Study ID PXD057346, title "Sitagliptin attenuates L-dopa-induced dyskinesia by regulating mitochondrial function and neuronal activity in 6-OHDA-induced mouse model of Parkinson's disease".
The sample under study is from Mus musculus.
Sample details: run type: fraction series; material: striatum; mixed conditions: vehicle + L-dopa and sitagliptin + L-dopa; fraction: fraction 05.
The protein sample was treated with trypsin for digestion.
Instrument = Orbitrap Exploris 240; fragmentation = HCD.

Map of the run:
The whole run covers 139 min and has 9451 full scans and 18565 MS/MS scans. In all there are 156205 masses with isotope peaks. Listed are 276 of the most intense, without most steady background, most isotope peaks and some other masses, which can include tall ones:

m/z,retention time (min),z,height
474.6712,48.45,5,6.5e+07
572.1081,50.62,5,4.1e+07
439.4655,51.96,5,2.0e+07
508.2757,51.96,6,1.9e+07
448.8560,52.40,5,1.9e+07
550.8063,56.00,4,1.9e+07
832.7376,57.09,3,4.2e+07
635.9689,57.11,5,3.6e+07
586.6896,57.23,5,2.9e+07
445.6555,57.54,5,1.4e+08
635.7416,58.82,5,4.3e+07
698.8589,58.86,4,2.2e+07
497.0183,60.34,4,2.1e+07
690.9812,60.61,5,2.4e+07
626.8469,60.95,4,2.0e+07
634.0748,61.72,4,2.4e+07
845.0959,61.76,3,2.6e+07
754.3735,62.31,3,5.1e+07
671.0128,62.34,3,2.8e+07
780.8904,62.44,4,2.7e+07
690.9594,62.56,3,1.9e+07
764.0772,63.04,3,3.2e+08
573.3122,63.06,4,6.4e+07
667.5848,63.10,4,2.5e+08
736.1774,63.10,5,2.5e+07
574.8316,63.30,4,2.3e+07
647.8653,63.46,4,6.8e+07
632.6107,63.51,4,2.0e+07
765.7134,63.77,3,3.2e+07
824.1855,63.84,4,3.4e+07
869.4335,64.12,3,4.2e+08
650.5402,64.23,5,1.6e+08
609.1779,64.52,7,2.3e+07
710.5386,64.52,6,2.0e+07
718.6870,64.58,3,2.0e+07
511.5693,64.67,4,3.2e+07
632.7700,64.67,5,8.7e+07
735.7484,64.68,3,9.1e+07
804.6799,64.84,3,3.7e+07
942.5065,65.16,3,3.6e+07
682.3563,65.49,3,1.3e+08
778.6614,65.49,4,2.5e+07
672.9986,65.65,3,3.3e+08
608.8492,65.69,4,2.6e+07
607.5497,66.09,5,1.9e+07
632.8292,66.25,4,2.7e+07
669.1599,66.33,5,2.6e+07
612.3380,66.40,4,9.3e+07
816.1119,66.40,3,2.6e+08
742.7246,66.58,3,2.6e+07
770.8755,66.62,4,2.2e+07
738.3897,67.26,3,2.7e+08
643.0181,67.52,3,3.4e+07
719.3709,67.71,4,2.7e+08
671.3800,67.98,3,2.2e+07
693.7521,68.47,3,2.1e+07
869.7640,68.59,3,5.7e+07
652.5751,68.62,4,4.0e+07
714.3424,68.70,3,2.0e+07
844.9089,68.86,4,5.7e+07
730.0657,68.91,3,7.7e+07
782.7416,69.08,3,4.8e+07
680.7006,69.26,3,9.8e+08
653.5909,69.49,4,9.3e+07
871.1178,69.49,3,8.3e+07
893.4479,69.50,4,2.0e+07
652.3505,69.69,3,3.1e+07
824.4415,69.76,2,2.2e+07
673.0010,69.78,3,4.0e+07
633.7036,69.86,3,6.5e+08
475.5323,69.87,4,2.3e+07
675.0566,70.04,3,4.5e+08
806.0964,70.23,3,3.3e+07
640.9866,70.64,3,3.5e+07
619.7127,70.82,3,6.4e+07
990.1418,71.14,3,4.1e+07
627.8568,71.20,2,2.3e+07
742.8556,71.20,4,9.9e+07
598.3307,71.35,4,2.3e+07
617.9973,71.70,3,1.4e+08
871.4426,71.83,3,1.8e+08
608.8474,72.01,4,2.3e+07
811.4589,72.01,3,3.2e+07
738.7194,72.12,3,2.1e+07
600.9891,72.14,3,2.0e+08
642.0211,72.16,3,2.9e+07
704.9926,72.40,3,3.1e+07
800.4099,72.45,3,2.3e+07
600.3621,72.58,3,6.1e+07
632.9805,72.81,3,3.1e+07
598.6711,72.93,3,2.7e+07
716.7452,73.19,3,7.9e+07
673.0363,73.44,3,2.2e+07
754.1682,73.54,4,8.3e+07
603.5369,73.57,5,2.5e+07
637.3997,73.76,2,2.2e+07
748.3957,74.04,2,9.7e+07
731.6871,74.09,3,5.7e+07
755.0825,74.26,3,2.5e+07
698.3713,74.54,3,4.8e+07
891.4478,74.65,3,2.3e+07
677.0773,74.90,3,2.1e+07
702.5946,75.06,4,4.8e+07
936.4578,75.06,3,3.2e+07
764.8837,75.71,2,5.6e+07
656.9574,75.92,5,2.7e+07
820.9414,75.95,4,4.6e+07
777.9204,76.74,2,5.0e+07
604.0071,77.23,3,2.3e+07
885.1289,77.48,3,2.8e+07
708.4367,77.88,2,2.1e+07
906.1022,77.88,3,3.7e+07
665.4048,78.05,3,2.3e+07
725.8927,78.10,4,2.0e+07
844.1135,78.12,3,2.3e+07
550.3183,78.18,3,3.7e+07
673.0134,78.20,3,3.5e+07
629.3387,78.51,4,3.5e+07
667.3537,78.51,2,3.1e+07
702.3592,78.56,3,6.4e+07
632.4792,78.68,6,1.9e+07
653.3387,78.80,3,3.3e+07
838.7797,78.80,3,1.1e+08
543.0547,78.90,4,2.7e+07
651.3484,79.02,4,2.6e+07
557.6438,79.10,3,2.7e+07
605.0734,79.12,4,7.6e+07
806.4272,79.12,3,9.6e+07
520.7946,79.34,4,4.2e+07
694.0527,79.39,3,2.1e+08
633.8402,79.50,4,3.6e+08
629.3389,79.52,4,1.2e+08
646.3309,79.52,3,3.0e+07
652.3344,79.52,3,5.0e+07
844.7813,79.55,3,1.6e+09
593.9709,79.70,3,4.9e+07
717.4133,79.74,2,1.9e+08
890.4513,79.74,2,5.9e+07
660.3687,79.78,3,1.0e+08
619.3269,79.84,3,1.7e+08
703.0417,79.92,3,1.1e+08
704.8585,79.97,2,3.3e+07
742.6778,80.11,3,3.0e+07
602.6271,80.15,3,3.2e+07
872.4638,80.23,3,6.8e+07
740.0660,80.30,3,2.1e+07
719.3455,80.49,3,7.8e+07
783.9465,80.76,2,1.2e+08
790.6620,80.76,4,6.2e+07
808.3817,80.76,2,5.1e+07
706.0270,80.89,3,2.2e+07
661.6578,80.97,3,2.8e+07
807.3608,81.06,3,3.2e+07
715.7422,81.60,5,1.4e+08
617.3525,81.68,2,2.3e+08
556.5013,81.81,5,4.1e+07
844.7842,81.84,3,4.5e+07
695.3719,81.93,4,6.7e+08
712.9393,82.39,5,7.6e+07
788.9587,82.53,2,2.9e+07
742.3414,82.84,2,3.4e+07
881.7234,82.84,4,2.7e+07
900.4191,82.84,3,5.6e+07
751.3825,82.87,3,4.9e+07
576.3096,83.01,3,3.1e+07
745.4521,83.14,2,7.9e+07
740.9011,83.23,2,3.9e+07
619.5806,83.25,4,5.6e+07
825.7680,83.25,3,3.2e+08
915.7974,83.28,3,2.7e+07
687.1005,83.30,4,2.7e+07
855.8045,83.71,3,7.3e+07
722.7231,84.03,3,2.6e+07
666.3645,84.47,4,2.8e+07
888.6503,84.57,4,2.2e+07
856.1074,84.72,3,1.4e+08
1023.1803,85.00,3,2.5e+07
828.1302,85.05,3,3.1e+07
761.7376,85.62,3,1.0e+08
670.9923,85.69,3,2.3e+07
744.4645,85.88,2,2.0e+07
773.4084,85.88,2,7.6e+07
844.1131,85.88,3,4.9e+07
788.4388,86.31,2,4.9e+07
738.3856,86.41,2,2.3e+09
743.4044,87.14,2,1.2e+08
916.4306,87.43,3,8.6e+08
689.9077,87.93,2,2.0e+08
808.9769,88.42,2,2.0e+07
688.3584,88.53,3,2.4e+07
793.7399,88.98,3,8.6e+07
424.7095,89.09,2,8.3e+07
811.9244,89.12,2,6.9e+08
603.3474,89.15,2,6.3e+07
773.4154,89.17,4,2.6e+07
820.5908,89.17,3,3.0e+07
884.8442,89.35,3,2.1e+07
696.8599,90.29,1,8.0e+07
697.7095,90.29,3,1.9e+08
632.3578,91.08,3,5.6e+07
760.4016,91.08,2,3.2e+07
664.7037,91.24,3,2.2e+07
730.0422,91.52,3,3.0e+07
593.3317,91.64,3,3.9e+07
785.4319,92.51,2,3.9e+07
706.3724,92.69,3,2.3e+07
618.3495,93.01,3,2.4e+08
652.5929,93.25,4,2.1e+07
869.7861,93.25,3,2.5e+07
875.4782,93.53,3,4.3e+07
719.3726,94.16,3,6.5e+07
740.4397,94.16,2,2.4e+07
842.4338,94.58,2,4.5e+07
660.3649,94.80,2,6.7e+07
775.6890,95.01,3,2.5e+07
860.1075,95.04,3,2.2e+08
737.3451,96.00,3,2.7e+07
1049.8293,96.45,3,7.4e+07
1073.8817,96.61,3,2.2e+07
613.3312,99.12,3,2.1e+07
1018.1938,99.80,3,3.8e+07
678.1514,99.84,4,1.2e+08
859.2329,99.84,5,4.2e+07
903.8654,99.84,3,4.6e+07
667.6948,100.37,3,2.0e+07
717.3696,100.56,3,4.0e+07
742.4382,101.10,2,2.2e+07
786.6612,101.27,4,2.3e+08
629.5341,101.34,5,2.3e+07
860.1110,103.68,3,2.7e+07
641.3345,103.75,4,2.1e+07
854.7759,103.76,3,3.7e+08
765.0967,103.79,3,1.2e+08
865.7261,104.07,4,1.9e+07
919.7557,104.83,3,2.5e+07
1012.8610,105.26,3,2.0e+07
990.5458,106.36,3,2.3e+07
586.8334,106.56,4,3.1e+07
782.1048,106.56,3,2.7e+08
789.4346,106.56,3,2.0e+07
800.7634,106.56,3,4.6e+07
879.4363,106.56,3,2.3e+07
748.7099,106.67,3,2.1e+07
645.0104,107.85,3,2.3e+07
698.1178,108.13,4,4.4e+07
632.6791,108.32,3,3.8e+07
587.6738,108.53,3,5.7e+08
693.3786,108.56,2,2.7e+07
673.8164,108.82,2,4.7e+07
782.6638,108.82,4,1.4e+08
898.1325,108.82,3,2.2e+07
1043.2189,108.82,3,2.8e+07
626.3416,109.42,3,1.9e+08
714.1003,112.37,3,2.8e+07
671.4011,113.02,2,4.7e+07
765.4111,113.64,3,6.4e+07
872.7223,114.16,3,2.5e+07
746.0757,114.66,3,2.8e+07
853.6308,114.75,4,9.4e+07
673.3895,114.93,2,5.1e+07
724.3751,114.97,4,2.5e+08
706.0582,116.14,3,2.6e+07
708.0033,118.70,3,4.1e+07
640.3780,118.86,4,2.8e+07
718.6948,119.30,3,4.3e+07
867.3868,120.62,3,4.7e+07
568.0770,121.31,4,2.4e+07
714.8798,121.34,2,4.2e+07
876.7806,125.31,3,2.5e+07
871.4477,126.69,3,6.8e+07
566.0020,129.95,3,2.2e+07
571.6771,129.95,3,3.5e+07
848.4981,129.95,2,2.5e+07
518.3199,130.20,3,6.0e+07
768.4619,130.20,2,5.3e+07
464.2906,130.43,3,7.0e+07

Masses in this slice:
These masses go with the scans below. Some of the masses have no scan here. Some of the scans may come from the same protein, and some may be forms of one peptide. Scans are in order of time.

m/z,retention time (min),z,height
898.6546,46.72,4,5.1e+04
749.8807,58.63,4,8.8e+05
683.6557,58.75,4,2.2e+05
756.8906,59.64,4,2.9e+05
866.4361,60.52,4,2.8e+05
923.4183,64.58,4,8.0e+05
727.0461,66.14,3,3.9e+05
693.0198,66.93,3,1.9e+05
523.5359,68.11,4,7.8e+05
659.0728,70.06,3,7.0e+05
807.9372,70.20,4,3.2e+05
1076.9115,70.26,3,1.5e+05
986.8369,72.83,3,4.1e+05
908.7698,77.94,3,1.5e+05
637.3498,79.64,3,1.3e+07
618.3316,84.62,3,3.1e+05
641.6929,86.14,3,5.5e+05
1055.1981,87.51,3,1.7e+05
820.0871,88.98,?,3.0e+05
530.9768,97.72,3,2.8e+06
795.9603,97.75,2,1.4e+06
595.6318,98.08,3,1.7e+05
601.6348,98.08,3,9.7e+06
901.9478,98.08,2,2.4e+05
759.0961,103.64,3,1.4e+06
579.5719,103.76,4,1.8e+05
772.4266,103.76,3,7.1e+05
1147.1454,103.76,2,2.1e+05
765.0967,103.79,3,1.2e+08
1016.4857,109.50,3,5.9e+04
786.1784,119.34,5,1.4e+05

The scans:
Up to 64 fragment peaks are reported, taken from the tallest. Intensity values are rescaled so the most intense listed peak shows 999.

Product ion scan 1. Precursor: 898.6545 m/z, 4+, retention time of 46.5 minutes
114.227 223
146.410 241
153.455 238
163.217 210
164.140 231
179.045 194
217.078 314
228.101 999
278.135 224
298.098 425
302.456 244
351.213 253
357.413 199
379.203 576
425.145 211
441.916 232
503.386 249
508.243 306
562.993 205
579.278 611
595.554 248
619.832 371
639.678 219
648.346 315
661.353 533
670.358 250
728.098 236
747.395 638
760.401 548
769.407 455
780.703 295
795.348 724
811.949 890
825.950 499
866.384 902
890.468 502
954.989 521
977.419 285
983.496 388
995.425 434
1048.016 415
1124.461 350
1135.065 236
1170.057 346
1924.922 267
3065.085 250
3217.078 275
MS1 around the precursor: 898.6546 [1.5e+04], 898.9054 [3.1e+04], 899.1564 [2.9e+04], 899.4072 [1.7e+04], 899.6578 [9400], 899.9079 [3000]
Peptide: [TMT6plex]-RRPGASPTGETPTIEEGEEDEEEASEAEGFR (prob. 99%)
Protein: Anion exchange protein 2 (Slc4a2, P13808)
Labelled peaks: 379.203 y3 | 508.243 y4 | 579.278 y5 | 795.348 y7 | 866.384 y8 | 995.425 y9 | 1124.461 y10 | 619.832 b10 2+ | 670.358 b11 2+ | 769.407 b13 2+ | 825.950 b14 2+ | 890.468 b15 2+ | 954.989 b16 2+ | 983.496 b17 2+ | 1048.016 b18 2+ | 1170.057 b20 2+ | 977.419 y9-H2O | 661.353 b11-H2O 2+ | 760.401 b13-H2O 2+ | 217.078 internal-SE

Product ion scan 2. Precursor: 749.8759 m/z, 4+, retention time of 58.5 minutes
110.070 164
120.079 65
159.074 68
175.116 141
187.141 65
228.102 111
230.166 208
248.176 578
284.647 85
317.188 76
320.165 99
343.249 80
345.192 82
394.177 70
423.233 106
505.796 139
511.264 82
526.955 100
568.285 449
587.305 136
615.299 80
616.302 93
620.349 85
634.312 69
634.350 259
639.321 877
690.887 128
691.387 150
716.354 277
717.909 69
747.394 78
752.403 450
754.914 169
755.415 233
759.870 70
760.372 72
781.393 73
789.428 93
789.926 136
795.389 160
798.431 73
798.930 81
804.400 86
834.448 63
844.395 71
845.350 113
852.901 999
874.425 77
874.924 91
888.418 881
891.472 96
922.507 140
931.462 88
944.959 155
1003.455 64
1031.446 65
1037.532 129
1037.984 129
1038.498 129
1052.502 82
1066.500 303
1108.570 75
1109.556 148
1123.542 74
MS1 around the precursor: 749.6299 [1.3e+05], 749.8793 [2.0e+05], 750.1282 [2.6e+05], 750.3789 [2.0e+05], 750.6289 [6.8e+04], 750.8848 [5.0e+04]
Peptide: [TMT6plex]-DTSTIGQERVDSAN[Deamidated]ALAN[Deamidated]GLIAGGHAAR (prob. 99%)
Protein: Spectrin beta chain (Sptbn2, Q68FG2)
Labelled peaks: 175.116 y1 | 317.188 y3 | 511.264 y5 | 568.285 y6 | 284.647 y6 2+ | 639.321 y7 | 320.165 y7 2+ | 752.403 y8 | 922.507 y10 | 1037.532 y11 | 1108.570 y12 | 345.192 b1 | 634.312 b4 | 747.394 b5 | 716.354 b11 2+ | 759.870 b12 2+ | 795.389 b13 2+ | 852.901 b14 2+ | 888.418 b15 2+ | 944.959 b16 2+ | 1037.984 b18 2+ | 1066.500 b19 2+ | 616.302 b4-H2O | 844.395 b14-NH3 2+ | 159.074 internal-SA | 110.070 imm(H) | 230.166 tag ion | 760.372 b12 2+ 13C

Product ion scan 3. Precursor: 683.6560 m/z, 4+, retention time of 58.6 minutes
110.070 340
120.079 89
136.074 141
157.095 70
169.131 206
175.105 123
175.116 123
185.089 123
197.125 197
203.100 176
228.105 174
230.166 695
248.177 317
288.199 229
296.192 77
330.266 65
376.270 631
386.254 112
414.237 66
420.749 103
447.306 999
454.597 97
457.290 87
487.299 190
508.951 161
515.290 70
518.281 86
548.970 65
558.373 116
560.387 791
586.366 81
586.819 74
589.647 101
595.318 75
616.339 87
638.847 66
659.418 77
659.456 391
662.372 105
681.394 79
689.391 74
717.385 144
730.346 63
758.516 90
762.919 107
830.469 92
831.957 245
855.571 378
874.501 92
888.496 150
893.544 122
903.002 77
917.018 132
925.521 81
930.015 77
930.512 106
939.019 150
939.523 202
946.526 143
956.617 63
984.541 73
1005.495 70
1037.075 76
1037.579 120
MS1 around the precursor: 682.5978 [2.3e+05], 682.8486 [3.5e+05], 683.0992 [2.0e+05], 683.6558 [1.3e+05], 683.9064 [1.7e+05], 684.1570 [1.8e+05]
Peptide: TTVK[TMT6plex]ESATEEK[TMT6plex]LTPVVLAK[TMT6plex] (prob. 99%)
Protein: Dynactin subunit 2 (Dctn2, Q99KJ8)
Labelled peaks: 376.270 y1 | 447.306 y2 | 560.387 y3 | 659.456 y4 | 758.516 y5 | 855.571 y6 | 956.617 y7 | 893.544 y12 2+ | 203.100 b2 | 659.418 b4 | 946.526 b7 | 831.957 b11 2+ | 888.496 b12 2+ | 939.019 b13 2+ | 1037.075 b15 2+ | 185.089 b2-H2O | 515.290 b8-H2O 2+ | 930.015 b13-H2O 2+ | 930.512 b13-NH3 2+ | 175.105 a2 | 169.131 internal-PV-CO | 197.125 internal-PV | 296.192 internal-PVV | 487.299 internal-K[TMT6plex]E | 558.373 internal-TVK[TMT6plex] | 586.366 internal-VK[TMT6plex]E | 616.339 internal-EEK[TMT6plex] | 717.385 internal-TEEK[TMT6plex] | 230.166 tag ion | 939.523 b13 2+ 13C | 1037.579 b15 2+ 13C

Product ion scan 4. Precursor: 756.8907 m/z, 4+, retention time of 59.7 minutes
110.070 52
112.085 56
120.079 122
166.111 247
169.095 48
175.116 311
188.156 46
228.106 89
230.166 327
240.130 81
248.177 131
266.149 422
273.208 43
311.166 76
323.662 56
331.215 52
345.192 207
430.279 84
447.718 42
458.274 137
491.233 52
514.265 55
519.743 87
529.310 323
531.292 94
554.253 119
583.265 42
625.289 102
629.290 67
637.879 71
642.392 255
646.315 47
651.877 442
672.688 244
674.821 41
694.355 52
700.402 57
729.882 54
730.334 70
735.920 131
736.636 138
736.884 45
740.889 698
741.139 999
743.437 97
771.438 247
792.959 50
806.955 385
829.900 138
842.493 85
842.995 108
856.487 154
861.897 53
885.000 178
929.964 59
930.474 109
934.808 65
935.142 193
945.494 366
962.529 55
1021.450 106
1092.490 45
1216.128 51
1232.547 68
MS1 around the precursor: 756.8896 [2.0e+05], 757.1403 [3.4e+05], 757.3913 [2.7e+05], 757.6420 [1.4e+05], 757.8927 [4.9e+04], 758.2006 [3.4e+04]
Peptide: [TMT6plex]-DIAITSDK[TMT6plex]PAAAVGM[Oxidation]AGSFTDAERR (prob. 99%)
Protein: Kinesin-1 heavy chain (Kif5b, Q61768)
Labelled peaks: 175.116 y1 | 331.215 y2 | 166.111 y2 2+ | 531.292 y4 | 266.149 y4 2+ | 646.315 y5 | 323.662 y5 2+ | 447.718 y7 2+ | 491.233 y8 2+ | 519.743 y9 2+ | 861.897 y17 2+ | 345.192 b1 | 458.274 b2 | 529.310 b3 | 642.392 b4 | 743.437 b5 | 945.494 b7 | 651.877 b8 2+ | 700.402 b9 2+ | 735.920 b10 2+ | 771.438 b11 2+ | 806.955 b12 2+ | 856.487 b13 2+ | 885.000 b14 2+ | 514.265 y4-NH3 | 629.290 y5-NH3 | 730.334 y6-NH3 | 1021.450 y9-NH3 | 1092.490 y10-NH3 | 829.900 y17-CH4SO 2+ | 430.279 a2 | 740.889 p-CH4SO 4+ | 169.095 internal-PA | 240.130 internal-PAA | 311.166 internal-PAAA | 112.085 imm(R-NH3) | 120.079 imm(F) | 230.166 tag ion | 741.139 p-CH4SO 4+ 13C

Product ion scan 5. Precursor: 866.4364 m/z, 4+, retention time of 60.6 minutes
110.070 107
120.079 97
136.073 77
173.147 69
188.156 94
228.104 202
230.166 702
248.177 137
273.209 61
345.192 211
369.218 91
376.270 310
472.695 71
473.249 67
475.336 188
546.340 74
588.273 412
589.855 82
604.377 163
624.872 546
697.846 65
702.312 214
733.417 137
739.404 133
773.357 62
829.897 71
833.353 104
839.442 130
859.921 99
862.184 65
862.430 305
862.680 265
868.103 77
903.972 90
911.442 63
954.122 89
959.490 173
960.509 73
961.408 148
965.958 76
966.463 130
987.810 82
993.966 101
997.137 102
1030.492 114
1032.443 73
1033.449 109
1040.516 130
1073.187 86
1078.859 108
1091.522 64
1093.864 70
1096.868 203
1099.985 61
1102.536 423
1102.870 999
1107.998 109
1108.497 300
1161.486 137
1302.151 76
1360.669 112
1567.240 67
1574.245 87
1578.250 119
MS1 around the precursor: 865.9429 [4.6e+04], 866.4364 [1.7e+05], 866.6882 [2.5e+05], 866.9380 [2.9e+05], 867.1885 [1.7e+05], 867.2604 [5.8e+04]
Peptide: [TMT6plex]-DQDNMQAELNRLQAENDASK[TMT6plex]EEVK[TMT6plex] (prob. 99%)
Protein: Kinesin-1 heavy chain (Kif5b, Q61768)
Labelled peaks: 376.270 y1 | 475.336 y2 | 604.377 y3 | 733.417 y4 | 624.872 y7 2+ | 739.404 y9 2+ | 839.442 y11 2+ | 345.192 b1 | 473.249 b2 | 588.273 b3 | 702.312 b4 | 833.353 b5 | 961.408 b6 | 1032.443 b7 | 1161.486 b8 | 1107.998 b17 2+ | 862.184 p-NH3 4+ | 230.166 tag ion

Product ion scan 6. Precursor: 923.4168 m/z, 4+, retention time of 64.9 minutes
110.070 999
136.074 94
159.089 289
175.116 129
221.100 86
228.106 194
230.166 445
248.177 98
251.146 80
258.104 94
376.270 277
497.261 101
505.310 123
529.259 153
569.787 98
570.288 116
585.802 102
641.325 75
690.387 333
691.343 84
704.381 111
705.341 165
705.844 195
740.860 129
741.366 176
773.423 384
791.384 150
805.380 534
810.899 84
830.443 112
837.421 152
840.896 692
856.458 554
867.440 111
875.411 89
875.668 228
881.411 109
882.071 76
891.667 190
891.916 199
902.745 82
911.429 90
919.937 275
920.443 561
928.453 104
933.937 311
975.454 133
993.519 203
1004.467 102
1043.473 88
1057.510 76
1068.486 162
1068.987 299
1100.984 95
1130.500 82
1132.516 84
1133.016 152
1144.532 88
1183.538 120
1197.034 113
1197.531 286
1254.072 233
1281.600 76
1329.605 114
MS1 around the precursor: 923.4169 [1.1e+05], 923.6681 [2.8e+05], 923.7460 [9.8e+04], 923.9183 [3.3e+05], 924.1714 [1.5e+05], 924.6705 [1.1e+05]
Peptide: [TMT6plex]-AQQFYRDAAEAEAWMGEQELHM[Dioxidation]M[Oxidation]GQEK[TMT6plex] (prob. 40%)
Protein: Spectrin beta chain (Sptbn2, Q68FG2), if the peptide is right
Labelled peaks: 376.270 y1 | 505.310 y2 | 690.387 y4 | 837.421 y5 | 704.381 b4 | 867.440 b5 | 569.787 b7 2+ | 705.341 b10 2+ | 740.860 b11 2+ | 805.380 b12 2+ | 840.896 b13 2+ | 933.937 b14 2+ | 773.423 y5-CH4SO | 251.146 internal-LH | 258.104 internal-EQ | 110.070 imm(H) | 136.074 imm(Y) | 159.089 imm(W) | 230.166 tag ion | 570.288 b7 2+ 13C | 705.844 b10 2+ 13C | 741.366 b11 2+ 13C

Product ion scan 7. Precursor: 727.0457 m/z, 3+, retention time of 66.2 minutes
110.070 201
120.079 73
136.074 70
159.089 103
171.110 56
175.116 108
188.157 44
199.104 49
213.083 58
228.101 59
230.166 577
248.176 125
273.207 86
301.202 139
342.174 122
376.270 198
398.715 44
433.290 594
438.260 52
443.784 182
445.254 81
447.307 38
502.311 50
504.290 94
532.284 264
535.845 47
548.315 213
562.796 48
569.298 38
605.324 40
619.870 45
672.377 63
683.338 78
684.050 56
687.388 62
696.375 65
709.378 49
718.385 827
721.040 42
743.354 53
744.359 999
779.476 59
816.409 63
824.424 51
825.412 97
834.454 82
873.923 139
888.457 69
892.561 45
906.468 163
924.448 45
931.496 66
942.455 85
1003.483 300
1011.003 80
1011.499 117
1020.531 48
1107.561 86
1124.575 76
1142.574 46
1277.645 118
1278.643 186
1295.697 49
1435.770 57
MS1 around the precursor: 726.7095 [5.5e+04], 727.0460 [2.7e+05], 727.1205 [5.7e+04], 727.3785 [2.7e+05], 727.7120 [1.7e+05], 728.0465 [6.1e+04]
Peptide: [TMT6plex]-ASGSPDPTISWFRN[Deamidated]GK[TMT6plex] (prob. 99%)
Protein: Neural cell adhesion molecule 2 (Ncam2, O35136)
Labelled peaks: 376.270 y1 | 433.290 y2 | 548.315 y3 | 562.796 y7 2+ | 1435.770 y10 | 718.385 y10 2+ | 824.424 y12 2+ | 301.202 b1 | 445.254 b3 | 532.284 b4 | 744.359 b6 | 942.455 b8 | 1142.574 b10 | 816.409 b13 2+ | 873.923 b14 2+ | 687.388 y4-NH3 | 834.454 y5-NH3 | 1020.531 y6-NH3 | 1107.561 y7-NH3 | 709.378 y10-H2O 2+ | 924.448 b8-H2O | 273.207 a1 | 504.290 a4 | 721.040 p-H2O 3+ | 171.110 internal-PT-CO | 199.104 internal-PT | 213.083 internal-PD | 120.079 imm(F) | 159.089 imm(W) | 230.166 tag ion

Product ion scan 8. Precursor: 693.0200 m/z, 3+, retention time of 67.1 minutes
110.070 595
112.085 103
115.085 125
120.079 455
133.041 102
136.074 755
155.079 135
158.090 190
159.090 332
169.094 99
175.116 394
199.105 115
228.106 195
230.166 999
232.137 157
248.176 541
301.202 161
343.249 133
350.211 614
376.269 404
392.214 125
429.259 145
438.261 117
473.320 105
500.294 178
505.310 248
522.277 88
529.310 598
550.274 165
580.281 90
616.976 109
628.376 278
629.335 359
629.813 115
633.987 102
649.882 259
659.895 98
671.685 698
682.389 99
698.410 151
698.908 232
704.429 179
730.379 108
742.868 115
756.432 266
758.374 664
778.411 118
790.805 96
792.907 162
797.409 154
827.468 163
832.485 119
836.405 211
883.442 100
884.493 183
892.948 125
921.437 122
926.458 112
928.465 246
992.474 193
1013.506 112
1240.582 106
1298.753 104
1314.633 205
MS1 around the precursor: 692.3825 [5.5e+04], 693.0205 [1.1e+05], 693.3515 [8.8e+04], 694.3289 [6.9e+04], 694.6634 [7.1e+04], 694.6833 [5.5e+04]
Peptide: [TMT6plex]-LGEVQAGWEDLRATM[Oxidation]R (prob. 99%)
Protein: Spectrin beta chain (Sptbn2, Q68FG2)
Labelled peaks: 175.116 y1 | 343.249 b1 | 529.310 b3 | 628.376 b4 | 756.432 b5 | 827.468 b6 | 884.493 b7 | 1314.633 b10 | 158.090 y1-NH3 | 671.685 p-CH4SO 3+ | 112.085 imm(R-NH3) | 159.090 imm(W) | 230.166 tag ion

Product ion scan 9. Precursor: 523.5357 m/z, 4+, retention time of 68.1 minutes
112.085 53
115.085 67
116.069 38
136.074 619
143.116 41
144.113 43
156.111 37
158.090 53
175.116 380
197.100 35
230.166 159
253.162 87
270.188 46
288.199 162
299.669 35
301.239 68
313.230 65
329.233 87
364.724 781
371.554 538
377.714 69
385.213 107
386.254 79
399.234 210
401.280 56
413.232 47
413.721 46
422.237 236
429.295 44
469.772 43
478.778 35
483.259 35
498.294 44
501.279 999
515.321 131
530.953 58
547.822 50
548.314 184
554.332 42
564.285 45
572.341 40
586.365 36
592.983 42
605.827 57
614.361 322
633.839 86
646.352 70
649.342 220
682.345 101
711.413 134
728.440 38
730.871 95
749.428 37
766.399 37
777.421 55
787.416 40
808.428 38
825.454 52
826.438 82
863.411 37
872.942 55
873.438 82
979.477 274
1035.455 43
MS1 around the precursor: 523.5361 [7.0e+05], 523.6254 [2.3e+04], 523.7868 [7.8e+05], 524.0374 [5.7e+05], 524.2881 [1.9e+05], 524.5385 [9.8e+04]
Peptide: [TMT6plex]-VGDLYSDLRDGRNLLR (prob. 99%)
Protein: Spectrin beta chain (Sptbn2, Q68FG2)
Labelled peaks: 175.116 y1 | 288.199 y2 | 401.280 y3 | 515.321 y4 | 728.440 y6 | 364.724 y6 2+ | 422.237 y7 2+ | 371.554 y9 3+ | 530.953 y13 3+ | 329.233 b1 | 386.254 b2 | 501.279 b3 | 614.361 b4 | 777.421 b5 | 979.477 b7 | 682.345 b10 2+ | 564.285 b13 3+ | 158.090 y1-NH3 | 270.188 y2-H2O | 498.294 y4-NH3 | 711.413 y6-NH3 | 825.454 y7-H2O | 826.438 y7-NH3 | 413.232 y7-H2O 2+ | 413.721 y7-NH3 2+ | 547.822 y9-H2O 2+ | 548.314 y9-NH3 2+ | 605.827 y10-NH3 2+ | 649.342 y11-NH3 2+ | 730.871 y12-NH3 2+ | 787.416 y13-NH3 2+ | 872.942 y15-H2O 2+ | 873.438 y15-NH3 2+ | 301.239 a1 | 586.365 a4 | 749.428 a5 | 385.213 internal-DLR | 112.085 imm(R-NH3) | 136.074 imm(Y) | 230.166 tag ion

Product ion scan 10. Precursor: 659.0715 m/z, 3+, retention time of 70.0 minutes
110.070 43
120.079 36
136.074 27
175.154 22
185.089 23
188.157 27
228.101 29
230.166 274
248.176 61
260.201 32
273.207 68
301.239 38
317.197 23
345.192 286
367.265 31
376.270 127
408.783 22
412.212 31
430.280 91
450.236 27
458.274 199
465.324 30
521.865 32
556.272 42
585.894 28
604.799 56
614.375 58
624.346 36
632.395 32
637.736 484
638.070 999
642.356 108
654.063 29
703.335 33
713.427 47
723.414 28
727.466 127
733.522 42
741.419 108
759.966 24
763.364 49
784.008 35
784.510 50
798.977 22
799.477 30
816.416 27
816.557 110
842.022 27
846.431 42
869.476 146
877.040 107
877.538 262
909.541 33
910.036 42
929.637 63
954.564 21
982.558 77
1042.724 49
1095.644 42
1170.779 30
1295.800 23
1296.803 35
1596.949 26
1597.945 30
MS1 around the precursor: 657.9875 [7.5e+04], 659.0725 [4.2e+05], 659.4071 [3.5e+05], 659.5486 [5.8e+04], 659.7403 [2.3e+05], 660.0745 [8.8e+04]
Peptide: [TMT6plex]-DLPSVQLLM[Oxidation]K[TMT6plex]K[TMT6plex] (prob. 99%)
Protein: Spectrin beta chain (Sptbn2, Q68FG2)
Labelled peaks: 376.270 y1 | 733.522 y2 | 367.265 y2 2+ | 345.192 b1 | 458.274 b2 | 642.356 b4 | 741.419 b5 | 869.476 b6 | 982.558 b7 | 1095.644 b8 | 816.557 y3-CH4SO | 929.637 y4-CH4SO | 1042.724 y5-CH4SO | 1170.779 y6-CH4SO | 624.346 b4-H2O | 723.414 b5-H2O | 317.197 a1 | 430.280 a2 | 713.427 a5 | 954.564 a7 | 637.736 p-CH4SO 3+ | 412.212 internal-PSVQ | 230.166 tag ion | 638.070 p-CH4SO 3+ 13C

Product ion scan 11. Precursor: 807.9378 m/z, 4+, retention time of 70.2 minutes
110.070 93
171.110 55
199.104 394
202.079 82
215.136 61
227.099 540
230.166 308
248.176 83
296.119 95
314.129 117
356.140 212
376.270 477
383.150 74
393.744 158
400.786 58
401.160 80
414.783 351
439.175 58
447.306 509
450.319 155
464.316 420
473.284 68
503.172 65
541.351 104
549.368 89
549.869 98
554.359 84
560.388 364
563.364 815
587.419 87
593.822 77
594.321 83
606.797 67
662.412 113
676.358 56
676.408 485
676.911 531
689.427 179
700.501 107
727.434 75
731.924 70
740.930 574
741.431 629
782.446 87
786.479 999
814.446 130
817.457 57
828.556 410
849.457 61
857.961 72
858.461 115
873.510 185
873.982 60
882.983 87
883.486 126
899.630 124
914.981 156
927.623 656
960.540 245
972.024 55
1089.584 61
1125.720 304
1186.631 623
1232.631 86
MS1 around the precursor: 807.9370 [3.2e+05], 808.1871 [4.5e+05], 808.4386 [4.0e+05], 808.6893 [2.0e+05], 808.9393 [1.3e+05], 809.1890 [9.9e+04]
Peptide: [TMT6plex]-K[TMT6plex]LQVPTPEEM[Oxidation]SNLTPESSPELAK[TMT6plex] (prob. 99%)
Protein: Serine/threonine-protein kinase BRSK2 (Brsk2, Q69Z98)
Labelled peaks: 376.270 y1 | 447.306 y2 | 560.388 y3 | 689.427 y4 | 786.479 y5 | 393.744 y5 2+ | 873.510 y6 | 960.540 y7 | 1089.584 y8 | 1186.631 y9 | 593.822 y9 2+ | 587.419 b1 | 700.501 b2 | 828.556 b3 | 414.783 b3 2+ | 927.623 b4 | 464.316 b4 2+ | 1125.720 b6 | 563.364 b6 2+ | 676.408 b8 2+ | 740.930 b9 2+ | 814.446 b10 2+ | 857.961 b11 2+ | 914.981 b12 2+ | 554.359 b6-H2O 2+ | 731.924 b9-H2O 2+ | 899.630 a4 | 171.110 internal-PT-CO | 199.104 internal-PT | 202.079 internal-SN | 215.136 internal-LT | 227.099 internal-PE | 296.119 internal-PES-H2O | 314.129 internal-PES | 356.140 internal-PEE | 401.160 internal-PESS | 503.172 internal-PEEM[Oxidation] | 230.166 tag ion | 594.321 y9 2+ 13C | 676.911 b8 2+ 13C | 741.431 b9 2+ 13C | 858.461 b11 2+ 13C

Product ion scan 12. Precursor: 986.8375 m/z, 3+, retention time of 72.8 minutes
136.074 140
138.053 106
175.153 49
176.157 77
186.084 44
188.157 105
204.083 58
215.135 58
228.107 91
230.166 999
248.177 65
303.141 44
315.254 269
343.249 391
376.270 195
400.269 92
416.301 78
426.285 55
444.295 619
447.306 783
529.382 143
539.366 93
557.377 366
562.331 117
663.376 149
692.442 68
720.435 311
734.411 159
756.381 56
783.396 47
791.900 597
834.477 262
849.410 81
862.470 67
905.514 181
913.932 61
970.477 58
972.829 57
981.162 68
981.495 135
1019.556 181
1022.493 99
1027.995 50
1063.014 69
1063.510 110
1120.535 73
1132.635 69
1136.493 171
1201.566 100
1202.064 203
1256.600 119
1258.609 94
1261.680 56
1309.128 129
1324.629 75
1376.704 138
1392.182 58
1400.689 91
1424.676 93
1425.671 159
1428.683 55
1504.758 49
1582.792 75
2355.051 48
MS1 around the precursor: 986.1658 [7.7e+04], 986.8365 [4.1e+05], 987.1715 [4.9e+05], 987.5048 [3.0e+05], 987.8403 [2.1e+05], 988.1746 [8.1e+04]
Peptide: [TMT6plex]-LTIYNANIEDAGIYRC[Carbamidomethyl]QATDAK[TMT6plex] (prob. 99%)
Protein: Neural cell adhesion molecule 2 (Ncam2, O35136)
Labelled peaks: 376.270 y1 | 447.306 y2 | 562.331 y3 | 663.376 y4 | 734.411 y5 | 862.470 y6 | 1022.493 y7 | 756.381 y11 2+ | 1582.792 y12 | 791.900 y12 2+ | 849.410 y13 2+ | 913.932 y14 2+ | 970.477 y15 2+ | 1063.014 y17 2+ | 1201.566 y19 2+ | 343.249 b1 | 444.295 b2 | 557.377 b3 | 720.435 b4 | 834.477 b5 | 905.514 b6 | 1019.556 b7 | 1132.635 b8 | 1261.680 b9 | 1376.704 b10 | 1504.758 b12 | 1256.600 b20 2+ | 1324.629 y9-NH3 | 783.396 y12-NH3 2+ | 426.285 b2-H2O | 539.366 b3-H2O | 315.254 a1 | 416.301 a2 | 529.382 a3 | 692.442 a4 | 981.162 p-NH3 3+ | 186.084 internal-NA | 215.135 internal-TI | 136.074 imm(Y) | 230.166 tag ion | 981.495 p-NH3 3+ 13C | 1063.510 y17 2+ 13C | 1202.064 y19 2+ 13C

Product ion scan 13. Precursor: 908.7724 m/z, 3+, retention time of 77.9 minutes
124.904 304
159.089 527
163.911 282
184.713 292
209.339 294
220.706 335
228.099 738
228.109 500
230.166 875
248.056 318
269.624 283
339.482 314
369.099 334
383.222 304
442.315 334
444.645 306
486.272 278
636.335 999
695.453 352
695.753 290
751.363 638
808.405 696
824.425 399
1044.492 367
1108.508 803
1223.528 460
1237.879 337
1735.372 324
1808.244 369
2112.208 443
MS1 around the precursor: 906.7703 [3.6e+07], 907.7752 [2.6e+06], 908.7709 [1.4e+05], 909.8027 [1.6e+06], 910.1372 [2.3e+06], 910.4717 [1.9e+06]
Peptide: unknown

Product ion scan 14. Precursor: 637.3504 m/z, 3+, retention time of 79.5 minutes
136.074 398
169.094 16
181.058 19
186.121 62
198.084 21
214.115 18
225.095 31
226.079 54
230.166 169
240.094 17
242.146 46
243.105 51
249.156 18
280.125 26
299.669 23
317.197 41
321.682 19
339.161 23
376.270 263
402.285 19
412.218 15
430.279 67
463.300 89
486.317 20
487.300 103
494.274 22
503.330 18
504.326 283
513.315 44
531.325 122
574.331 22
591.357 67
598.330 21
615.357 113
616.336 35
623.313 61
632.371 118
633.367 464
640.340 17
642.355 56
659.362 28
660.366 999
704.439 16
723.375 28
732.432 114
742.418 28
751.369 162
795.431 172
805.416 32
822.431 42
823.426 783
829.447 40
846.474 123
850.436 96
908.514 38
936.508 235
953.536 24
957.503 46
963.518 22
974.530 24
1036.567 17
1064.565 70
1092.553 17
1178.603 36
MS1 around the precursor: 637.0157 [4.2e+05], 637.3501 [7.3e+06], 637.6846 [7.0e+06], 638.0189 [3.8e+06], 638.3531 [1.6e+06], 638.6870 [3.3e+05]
Peptide: [TMT6plex]-SLTEYLQNVEQK[TMT6plex] (prob. 99%)
Protein: Kinesin-1 heavy chain (Kif5b, Q61768)
Labelled peaks: 376.270 y1 | 504.326 y2 | 633.367 y3 | 732.432 y4 | 846.474 y5 | 974.530 y6 | 317.197 b1 | 430.279 b2 | 531.325 b3 | 660.366 b4 | 823.426 b5 | 936.508 b6 | 1064.565 b7 | 1178.603 b8 | 486.317 y2-H2O | 487.300 y2-NH3 | 615.357 y3-H2O | 616.336 y3-NH3 | 829.447 y5-NH3 | 957.503 y6-NH3 | 513.315 b3-H2O | 642.355 b4-H2O | 805.416 b5-H2O | 402.285 a2 | 503.330 a3 | 632.371 a4 | 795.431 a5 | 908.514 a6 | 1036.567 a7 | 186.121 internal-NV-CO | 214.115 internal-NV | 242.146 internal-LQ | 243.105 internal-QN | 136.074 imm(Y) | 230.166 tag ion

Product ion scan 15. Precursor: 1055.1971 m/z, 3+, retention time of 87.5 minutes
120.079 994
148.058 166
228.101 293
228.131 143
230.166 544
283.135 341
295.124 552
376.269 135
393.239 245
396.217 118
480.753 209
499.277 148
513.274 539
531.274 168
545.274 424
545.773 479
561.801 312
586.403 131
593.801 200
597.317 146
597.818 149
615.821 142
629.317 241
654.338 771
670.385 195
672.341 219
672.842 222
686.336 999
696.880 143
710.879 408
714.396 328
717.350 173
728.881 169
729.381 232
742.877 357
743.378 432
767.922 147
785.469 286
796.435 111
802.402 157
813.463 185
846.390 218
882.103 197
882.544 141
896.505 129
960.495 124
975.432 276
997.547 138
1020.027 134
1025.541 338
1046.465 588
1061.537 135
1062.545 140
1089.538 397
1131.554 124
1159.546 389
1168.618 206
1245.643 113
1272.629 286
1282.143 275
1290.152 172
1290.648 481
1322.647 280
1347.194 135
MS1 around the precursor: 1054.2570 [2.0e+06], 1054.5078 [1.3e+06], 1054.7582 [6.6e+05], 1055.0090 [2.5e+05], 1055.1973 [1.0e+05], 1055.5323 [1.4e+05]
Peptide: [TMT6plex]-RAAGEVM[Oxidation]EPANLLAEEK[TMT6plex]DEDLLFE (prob. 90%)
Protein: V-type proton ATPase subunit D (Atp6v1d, P57746)
Labelled peaks: 148.058 y1 | 295.124 y2 | 714.396 b5 | 813.463 b6 | 960.495 b7 | 480.753 b7 2+ | 1089.538 b8 | 545.274 b8 2+ | 593.801 b9 2+ | 629.317 b10 2+ | 686.336 b11 2+ | 742.877 b12 2+ | 796.435 b6-NH3 | 896.505 b7-CH4SO | 1025.541 b8-CH4SO | 785.469 a6 | 1061.537 a8 | 283.135 internal-PAN | 396.217 internal-PANL | 717.350 internal-K[TMT6plex]DED | 120.079 imm(F) | 230.166 tag ion | 545.773 b8 2+ 13C | 743.378 b12 2+ 13C | 1062.545 a8 13C

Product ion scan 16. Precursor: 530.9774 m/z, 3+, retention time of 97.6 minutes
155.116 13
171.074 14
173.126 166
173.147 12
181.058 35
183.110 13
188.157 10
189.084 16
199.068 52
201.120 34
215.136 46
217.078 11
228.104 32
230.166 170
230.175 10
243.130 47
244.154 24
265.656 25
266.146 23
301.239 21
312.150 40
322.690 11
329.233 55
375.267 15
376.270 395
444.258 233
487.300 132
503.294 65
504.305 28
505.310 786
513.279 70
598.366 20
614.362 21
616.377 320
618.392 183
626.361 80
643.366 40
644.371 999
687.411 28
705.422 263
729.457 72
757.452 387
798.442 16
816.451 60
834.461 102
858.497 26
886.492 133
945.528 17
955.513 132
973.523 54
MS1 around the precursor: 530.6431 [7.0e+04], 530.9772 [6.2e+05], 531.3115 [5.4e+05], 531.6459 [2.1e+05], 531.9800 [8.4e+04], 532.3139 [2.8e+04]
Peptide: [TMT6plex]-VDSLLESLEK[TMT6plex] (prob. 99%)
Protein: Heterogeneous nuclear ribonucleoproteins C1/C2 (Hnrnpc, Q9Z204)
Labelled peaks: 376.270 y1 | 505.310 y2 | 618.392 y3 | 705.422 y4 | 834.461 y5 | 329.233 b1 | 444.258 b2 | 644.371 b4 | 757.452 b5 | 886.492 b6 | 973.523 b7 | 487.300 y2-H2O | 244.154 y2-H2O 2+ | 687.411 y4-H2O | 816.451 y5-H2O | 513.279 b3-H2O | 626.361 b4-H2O | 955.513 b7-H2O | 301.239 a1 | 503.294 a3 | 616.377 a4 | 729.457 a5 | 858.497 a6 | 945.528 a7 | 173.126 internal-SL-CO | 183.110 internal-SL-H2O | 189.084 internal-ES-CO | 199.068 internal-ES-H2O | 201.120 internal-SL | 215.136 internal-LE-CO | 217.078 internal-ES | 243.130 internal-LE | 230.166 tag ion

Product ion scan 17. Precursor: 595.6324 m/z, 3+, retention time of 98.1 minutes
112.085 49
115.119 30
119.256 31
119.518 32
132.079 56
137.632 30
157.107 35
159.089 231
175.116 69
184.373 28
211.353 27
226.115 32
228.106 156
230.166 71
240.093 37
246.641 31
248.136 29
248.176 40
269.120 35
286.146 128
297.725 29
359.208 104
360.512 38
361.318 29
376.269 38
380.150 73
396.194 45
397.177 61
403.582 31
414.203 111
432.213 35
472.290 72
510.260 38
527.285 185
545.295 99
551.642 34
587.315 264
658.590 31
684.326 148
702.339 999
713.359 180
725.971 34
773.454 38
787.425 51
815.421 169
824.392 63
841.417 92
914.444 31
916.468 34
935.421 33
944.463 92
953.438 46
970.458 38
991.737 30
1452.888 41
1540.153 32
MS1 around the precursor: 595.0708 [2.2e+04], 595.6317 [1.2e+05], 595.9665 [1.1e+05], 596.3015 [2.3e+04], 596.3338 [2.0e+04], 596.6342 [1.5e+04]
Peptide: no confident match

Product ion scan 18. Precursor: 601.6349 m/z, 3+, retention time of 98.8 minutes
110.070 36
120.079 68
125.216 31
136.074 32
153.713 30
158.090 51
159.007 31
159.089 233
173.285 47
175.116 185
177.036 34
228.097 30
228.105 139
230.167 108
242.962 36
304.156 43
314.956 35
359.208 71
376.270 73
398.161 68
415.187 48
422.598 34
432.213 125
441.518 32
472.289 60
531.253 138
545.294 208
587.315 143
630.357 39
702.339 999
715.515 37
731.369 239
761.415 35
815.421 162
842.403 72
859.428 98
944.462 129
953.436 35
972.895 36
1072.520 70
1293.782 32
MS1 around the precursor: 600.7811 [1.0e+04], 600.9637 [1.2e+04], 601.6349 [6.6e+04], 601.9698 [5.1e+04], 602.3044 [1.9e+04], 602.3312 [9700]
Peptide: [TMT6plex]-ELDDLEQWIQER (prob. 99%)
Protein: Spectrin beta chain (Sptbn2, Q68FG2)
Labelled peaks: 175.116 y1 | 304.156 y2 | 432.213 y3 | 545.294 y4 | 731.369 y5 | 859.428 y6 | 359.208 b1 | 472.289 b2 | 587.315 b3 | 702.339 b4 | 815.421 b5 | 944.462 b6 | 1072.520 b7 | 158.090 y1-NH3 | 415.187 y3-NH3 | 842.403 y6-NH3 | 159.089 imm(W) | 230.167 tag ion

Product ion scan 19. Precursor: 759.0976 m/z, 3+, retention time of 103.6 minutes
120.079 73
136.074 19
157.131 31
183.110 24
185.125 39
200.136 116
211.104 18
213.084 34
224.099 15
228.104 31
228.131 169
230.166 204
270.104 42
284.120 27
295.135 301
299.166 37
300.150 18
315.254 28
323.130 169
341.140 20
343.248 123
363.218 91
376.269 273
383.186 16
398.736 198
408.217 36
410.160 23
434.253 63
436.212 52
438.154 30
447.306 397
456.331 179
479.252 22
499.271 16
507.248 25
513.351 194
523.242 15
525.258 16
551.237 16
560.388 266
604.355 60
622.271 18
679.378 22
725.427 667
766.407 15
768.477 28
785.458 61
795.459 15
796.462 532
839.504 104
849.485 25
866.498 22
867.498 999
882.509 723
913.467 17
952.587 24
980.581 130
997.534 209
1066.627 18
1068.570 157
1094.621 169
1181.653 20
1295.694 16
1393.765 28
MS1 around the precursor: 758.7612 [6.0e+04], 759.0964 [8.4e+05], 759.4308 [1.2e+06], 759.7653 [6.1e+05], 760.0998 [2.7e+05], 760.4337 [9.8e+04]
Peptide: [TMT6plex]-LLGPDAAINLADPD[Dehydrated]GALAK[TMT6plex] (prob. 85%)
Protein: Dynactin subunit 2 (Dctn2, Q99KJ8)
Labelled peaks: 376.269 y1 | 447.306 y2 | 560.388 y3 | 785.458 y6 | 882.509 y7 | 997.534 y8 | 499.271 y8 2+ | 1068.570 y9 | 1181.653 y10 | 1295.694 y11 | 343.248 b1 | 456.331 b2 | 513.351 b3 | 725.427 b5 | 796.462 b6 | 867.498 b7 | 980.581 b8 | 1094.621 b9 | 1393.765 b12 | 849.485 b7-H2O | 315.254 a1 | 839.504 a7 | 952.587 a8 | 1066.627 a9 | 157.131 internal-AI-CO | 185.125 internal-AI | 200.136 internal-IN-CO | 213.084 internal-PD | 228.131 internal-IN | 270.104 internal-GPD | 284.120 internal-PDA | 299.166 internal-AIN | 300.150 internal-LAD | 323.130 internal-PD[Dehydrated]GA | 341.140 internal-GPDA | 383.186 internal-LGPD | 436.212 internal-PD[Dehydrated]GAL | 507.248 internal-PD[Dehydrated]GALA | 230.166 tag ion

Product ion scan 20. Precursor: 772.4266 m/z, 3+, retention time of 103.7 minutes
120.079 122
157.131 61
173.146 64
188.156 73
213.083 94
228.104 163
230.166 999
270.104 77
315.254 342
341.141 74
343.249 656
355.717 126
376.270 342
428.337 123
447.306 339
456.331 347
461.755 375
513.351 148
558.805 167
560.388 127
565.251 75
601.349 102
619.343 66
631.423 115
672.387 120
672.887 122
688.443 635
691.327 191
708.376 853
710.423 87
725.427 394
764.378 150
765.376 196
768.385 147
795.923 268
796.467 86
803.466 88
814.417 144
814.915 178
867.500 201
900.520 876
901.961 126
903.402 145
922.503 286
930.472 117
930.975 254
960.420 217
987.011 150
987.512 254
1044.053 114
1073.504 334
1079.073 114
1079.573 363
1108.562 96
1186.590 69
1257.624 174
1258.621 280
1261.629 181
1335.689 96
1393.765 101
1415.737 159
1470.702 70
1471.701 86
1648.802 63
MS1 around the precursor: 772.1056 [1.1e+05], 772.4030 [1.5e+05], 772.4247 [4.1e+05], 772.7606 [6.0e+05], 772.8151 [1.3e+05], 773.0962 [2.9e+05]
Relative to scan 19, this peptide measures about 39.99 Da heavier. Shared peaks include that scan's b3, b5, b6, b7, b12, y1, y2 and y3. Shifted by that mass: scan 19's y7 to 922.503, y9 to 1108.562, y11 to 1335.689.
Peptide: [TMT6plex]-LLGPDAAINLADPDGALAK[TMT6plex] plus a sodium ion in place of a proton (+21.982 Da), site not determined (prob. 90%)
Protein: Dynactin subunit 2 (Dctn2, Q99KJ8)
Labelled peaks: 376.270 y1 | 447.306 y2 | 560.388 y3 | 631.423 y4 | 688.443 y5 | 922.503 y7 | 461.755 y7 2+ | 1108.562 y9 | 1335.689 y11 | 795.923 y14 2+ | 901.961 y16 2+ | 930.472 y17 2+ | 987.011 y18 2+ | 343.249 b1 | 456.331 b2 | 513.351 b3 | 725.427 b5 | 796.467 b6 | 867.500 b7 | 1393.765 b12 | 315.254 a1 | 428.337 a2 | 270.104 internal-GPD | 341.141 internal-GPDA | 230.166 tag ion | 930.975 y17 2+ 13C | 987.512 y18 2+ 13C

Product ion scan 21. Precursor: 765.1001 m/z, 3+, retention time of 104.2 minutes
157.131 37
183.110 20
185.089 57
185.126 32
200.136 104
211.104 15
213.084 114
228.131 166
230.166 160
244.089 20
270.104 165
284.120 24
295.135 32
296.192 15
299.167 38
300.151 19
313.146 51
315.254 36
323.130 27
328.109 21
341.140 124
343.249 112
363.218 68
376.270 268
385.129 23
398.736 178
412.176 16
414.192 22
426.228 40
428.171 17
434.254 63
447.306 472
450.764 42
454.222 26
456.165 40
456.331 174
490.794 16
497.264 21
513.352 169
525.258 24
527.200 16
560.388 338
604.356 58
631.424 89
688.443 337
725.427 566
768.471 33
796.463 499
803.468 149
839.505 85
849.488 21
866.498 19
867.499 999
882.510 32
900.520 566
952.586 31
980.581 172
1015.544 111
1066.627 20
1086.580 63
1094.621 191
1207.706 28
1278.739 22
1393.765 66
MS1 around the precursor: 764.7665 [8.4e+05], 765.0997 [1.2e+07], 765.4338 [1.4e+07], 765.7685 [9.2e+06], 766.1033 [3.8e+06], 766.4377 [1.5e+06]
Against scan 19, the neutral mass is about 18.01 Da heavier. The peaks in common include that scan's b6, b7, b8, b9, b12, y1, y2 and y3. Moved by the same mass: that scan's y6 to 803.468, y7 to 900.520, y8 to 1015.544, y9 to 1086.580.
Peptide: [TMT6plex]-LLGPDAAINLADPDGALAK[TMT6plex] (prob. 99%)
Protein: Dynactin subunit 2 (Dctn2, Q99KJ8)
Labelled peaks: 376.270 y1 | 447.306 y2 | 560.388 y3 | 631.424 y4 | 688.443 y5 | 803.468 y6 | 900.520 y7 | 450.764 y7 2+ | 1015.544 y8 | 1086.580 y9 | 343.249 b1 | 456.331 b2 | 513.352 b3 | 725.427 b5 | 796.463 b6 | 867.499 b7 | 980.581 b8 | 1094.621 b9 | 1207.706 b10 | 1278.739 b11 | 1393.765 b12 | 882.510 y7-H2O | 849.488 b7-H2O | 315.254 a1 | 768.471 a6 | 839.505 a7 | 952.586 a8 | 1066.627 a9 | 157.131 internal-AI-CO | 185.089 internal-PD-CO | 185.126 internal-AI | 200.136 internal-IN-CO | 213.084 internal-PD | 228.131 internal-IN | 244.089 internal-DGA | 270.104 internal-GPD | 284.120 internal-PDA | 299.167 internal-AIN | 300.151 internal-LAD | 328.109 internal-DPD | 341.140 internal-GPDA | 385.129 internal-DPDG | 414.192 internal-NLAD | 454.222 internal-PDGAL | 525.258 internal-PDGALA | 230.166 tag ion

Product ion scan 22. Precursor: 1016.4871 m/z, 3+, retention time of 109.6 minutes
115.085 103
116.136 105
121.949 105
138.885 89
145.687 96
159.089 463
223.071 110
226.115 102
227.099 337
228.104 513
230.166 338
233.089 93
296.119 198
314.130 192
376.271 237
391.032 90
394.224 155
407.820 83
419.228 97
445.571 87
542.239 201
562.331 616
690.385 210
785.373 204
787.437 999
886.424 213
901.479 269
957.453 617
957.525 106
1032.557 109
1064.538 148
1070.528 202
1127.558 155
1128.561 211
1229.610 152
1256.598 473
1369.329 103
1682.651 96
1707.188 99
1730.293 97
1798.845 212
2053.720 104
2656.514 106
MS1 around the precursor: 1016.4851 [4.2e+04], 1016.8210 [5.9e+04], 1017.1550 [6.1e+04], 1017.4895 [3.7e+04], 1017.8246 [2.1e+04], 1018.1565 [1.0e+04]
Peptide: [TMT6plex]-FFTC[Carbamidomethyl]TAIGEPESIDWYNPQGEK[TMT6plex] (prob. 99%)
Protein: Neural cell adhesion molecule 2 (Ncam2, O35136)
Labelled peaks: 376.271 y1 | 562.331 y3 | 690.385 y4 | 787.437 y5 | 394.224 y5 2+ | 901.479 y6 | 1064.538 y7 | 785.373 b4 | 886.424 b5 | 957.453 b6 | 1070.528 b7 | 1127.558 b8 | 1256.598 b9 | 226.115 internal-PQ | 227.099 internal-EP | 296.119 internal-PES-H2O | 314.130 internal-PES | 542.239 internal-PESID | 159.089 imm(W) | 230.166 tag ion | 1128.561 b8 13C

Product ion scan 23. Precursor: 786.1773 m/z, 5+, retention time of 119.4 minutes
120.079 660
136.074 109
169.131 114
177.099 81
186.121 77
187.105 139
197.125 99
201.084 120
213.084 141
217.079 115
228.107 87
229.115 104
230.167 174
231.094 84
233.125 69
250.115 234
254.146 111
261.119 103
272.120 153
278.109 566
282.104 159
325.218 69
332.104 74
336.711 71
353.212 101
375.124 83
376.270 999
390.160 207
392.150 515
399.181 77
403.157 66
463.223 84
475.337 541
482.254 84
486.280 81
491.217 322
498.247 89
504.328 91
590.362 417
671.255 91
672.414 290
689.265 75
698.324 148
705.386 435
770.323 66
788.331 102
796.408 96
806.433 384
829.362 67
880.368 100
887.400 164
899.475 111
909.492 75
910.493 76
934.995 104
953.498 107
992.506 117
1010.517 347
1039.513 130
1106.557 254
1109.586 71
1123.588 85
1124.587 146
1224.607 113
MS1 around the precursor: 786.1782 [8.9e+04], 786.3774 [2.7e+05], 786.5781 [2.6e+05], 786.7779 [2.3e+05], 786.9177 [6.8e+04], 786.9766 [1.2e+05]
Peptide: NYNVPYEPDSVVMAEAPVGVETDLIDVGFTDDVK[TMT6plex] (prob. 90%)
Protein: IST1 homolog (Ist1, Q9CX00)
Labelled peaks: 376.270 y1 | 475.337 y2 | 590.362 y3 | 705.386 y4 | 806.433 y5 | 953.498 y6 | 1010.517 y7 | 1109.586 y8 | 1224.607 y9 | 278.109 b2 | 392.150 b3 | 491.217 b4 | 880.368 b7 | 992.506 y7-H2O | 375.124 b3-NH3 | 250.115 a2 | 463.223 a4 | 169.131 internal-VP-CO | 187.105 internal-SV | 197.125 internal-VP | 201.084 internal-AE | 213.084 internal-PD | 217.079 internal-TD | 229.115 internal-VE | 231.094 internal-ET | 233.125 internal-PY-CO | 254.146 internal-PVG | 261.119 internal-PY | 272.120 internal-AEA | 332.104 internal-TDD | 353.212 internal-PVGV | 390.160 internal-PYE | 399.181 internal-PDSV | 403.157 internal-MAEA | 482.254 internal-PVGVE | 498.247 internal-PDSVV | 689.265 internal-PYEPDS | 120.079 imm(F) | 136.074 imm(Y) | 230.167 tag ion

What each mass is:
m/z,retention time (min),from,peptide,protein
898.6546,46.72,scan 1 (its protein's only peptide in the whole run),[TMT6plex]-RRPGASPTGETPTIEEGEEDEEEASEAEGFR,Slc4a2 (rests on one peptide)
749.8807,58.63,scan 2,[TMT6plex]-DTSTIGQERVDSAN[Deamidated]ALAN[Deamidated]GLIAGGHAAR,Sptbn2
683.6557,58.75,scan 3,TTVK[TMT6plex]ESATEEK[TMT6plex]LTPVVLAK[TMT6plex],Dctn2
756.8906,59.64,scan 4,[TMT6plex]-DIAITSDK[TMT6plex]PAAAVGM[Oxidation]AGSFTDAERR,Kif5b
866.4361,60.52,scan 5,[TMT6plex]-DQDNMQAELNRLQAENDASK[TMT6plex]EEVK[TMT6plex],Kif5b
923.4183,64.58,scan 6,[TMT6plex]-AQQFYRDAAEAEAWMGEQELHM[Dioxidation]M[Oxidation]GQEK[TMT6plex] (only a guess),"Sptbn2, if the peptide is right"
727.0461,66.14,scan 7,[TMT6plex]-ASGSPDPTISWFRN[Deamidated]GK[TMT6plex],Ncam2
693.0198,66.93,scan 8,[TMT6plex]-LGEVQAGWEDLRATM[Oxidation]R,Sptbn2
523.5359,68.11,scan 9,[TMT6plex]-VGDLYSDLRDGRNLLR,Sptbn2
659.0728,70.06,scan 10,[TMT6plex]-DLPSVQLLM[Oxidation]K[TMT6plex]K[TMT6plex],Sptbn2
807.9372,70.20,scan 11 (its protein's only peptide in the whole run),[TMT6plex]-K[TMT6plex]LQVPTPEEM[Oxidation]SNLTPESSPELAK[TMT6plex],Brsk2 (rests on one peptide)
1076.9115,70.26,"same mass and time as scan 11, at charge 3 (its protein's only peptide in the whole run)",[TMT6plex]-K[TMT6plex]LQVPTPEEM[Oxidation]SNLTPESSPELAK[TMT6plex],Brsk2 (rests on one peptide)
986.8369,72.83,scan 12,[TMT6plex]-LTIYNANIEDAGIYRC[Carbamidomethyl]QATDAK[TMT6plex],Ncam2
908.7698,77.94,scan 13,not assigned,-
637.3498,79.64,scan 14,[TMT6plex]-SLTEYLQNVEQK[TMT6plex],Kif5b
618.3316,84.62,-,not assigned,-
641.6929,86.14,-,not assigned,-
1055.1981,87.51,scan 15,[TMT6plex]-RAAGEVM[Oxidation]EPANLLAEEK[TMT6plex]DEDLLFE,Atp6v1d
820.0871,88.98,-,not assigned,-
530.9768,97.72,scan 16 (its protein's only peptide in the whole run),[TMT6plex]-VDSLLESLEK[TMT6plex],Hnrnpc (rests on one peptide)
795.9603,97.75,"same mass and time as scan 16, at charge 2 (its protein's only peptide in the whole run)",[TMT6plex]-VDSLLESLEK[TMT6plex],Hnrnpc (rests on one peptide)
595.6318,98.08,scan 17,not assigned,-
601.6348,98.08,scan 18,[TMT6plex]-ELDDLEQWIQER,Sptbn2
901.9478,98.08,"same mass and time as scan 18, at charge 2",[TMT6plex]-ELDDLEQWIQER,Sptbn2
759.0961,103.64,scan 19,[TMT6plex]-LLGPDAAINLADPD[Dehydrated]GALAK[TMT6plex],Dctn2
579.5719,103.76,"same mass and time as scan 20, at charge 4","[TMT6plex]-LLGPDAAINLADPDGALAK[TMT6plex], carrying a sodium ion in place of a proton (+21.982 Da) at an undetermined site",Dctn2
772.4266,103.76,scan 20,"[TMT6plex]-LLGPDAAINLADPDGALAK[TMT6plex] and a sodium ion in place of a proton (+21.982 Da), position not fixed by the fragments",Dctn2
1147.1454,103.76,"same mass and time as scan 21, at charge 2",[TMT6plex]-LLGPDAAINLADPDGALAK[TMT6plex],Dctn2
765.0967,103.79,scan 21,[TMT6plex]-LLGPDAAINLADPDGALAK[TMT6plex],Dctn2
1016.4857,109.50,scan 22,[TMT6plex]-FFTC[Carbamidomethyl]TAIGEPESIDWYNPQGEK[TMT6plex],Ncam2
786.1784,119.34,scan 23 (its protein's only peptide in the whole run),NYNVPYEPDSVVMAEAPVGVETDLIDVGFTDDVK[TMT6plex],Ist1 (rests on one peptide)

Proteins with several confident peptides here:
- Scans 2, 8, 9, 10 and 18: 5 peptides of Spectrin beta chain (Sptbn2, Q68FG2). These scans cover residues 78-93, 1040-1055, 1519-1529, 1702-1713 and 1742-1769 of its 2388 residues. Scan 6 may belong here too.
- Scans 3, 19, 20 and 21: 2 peptides of Dynactin subunit 2 (Dctn2, Q99KJ8). These scans cover residues 122-140 and 157-175 of its 402 residues.
- Scans 4, 5 and 14: 3 peptides of Kinesin-1 heavy chain (Kif5b, Q61768). These scans cover residues 395-419, 466-489 and 645-656 of its 963 residues.
- Scans 7, 12 and 22: 3 peptides of Neural cell adhesion molecule 2 (Ncam2, O35136). These scans cover residues 39-60, 78-99 and 234-249 of its 837 residues.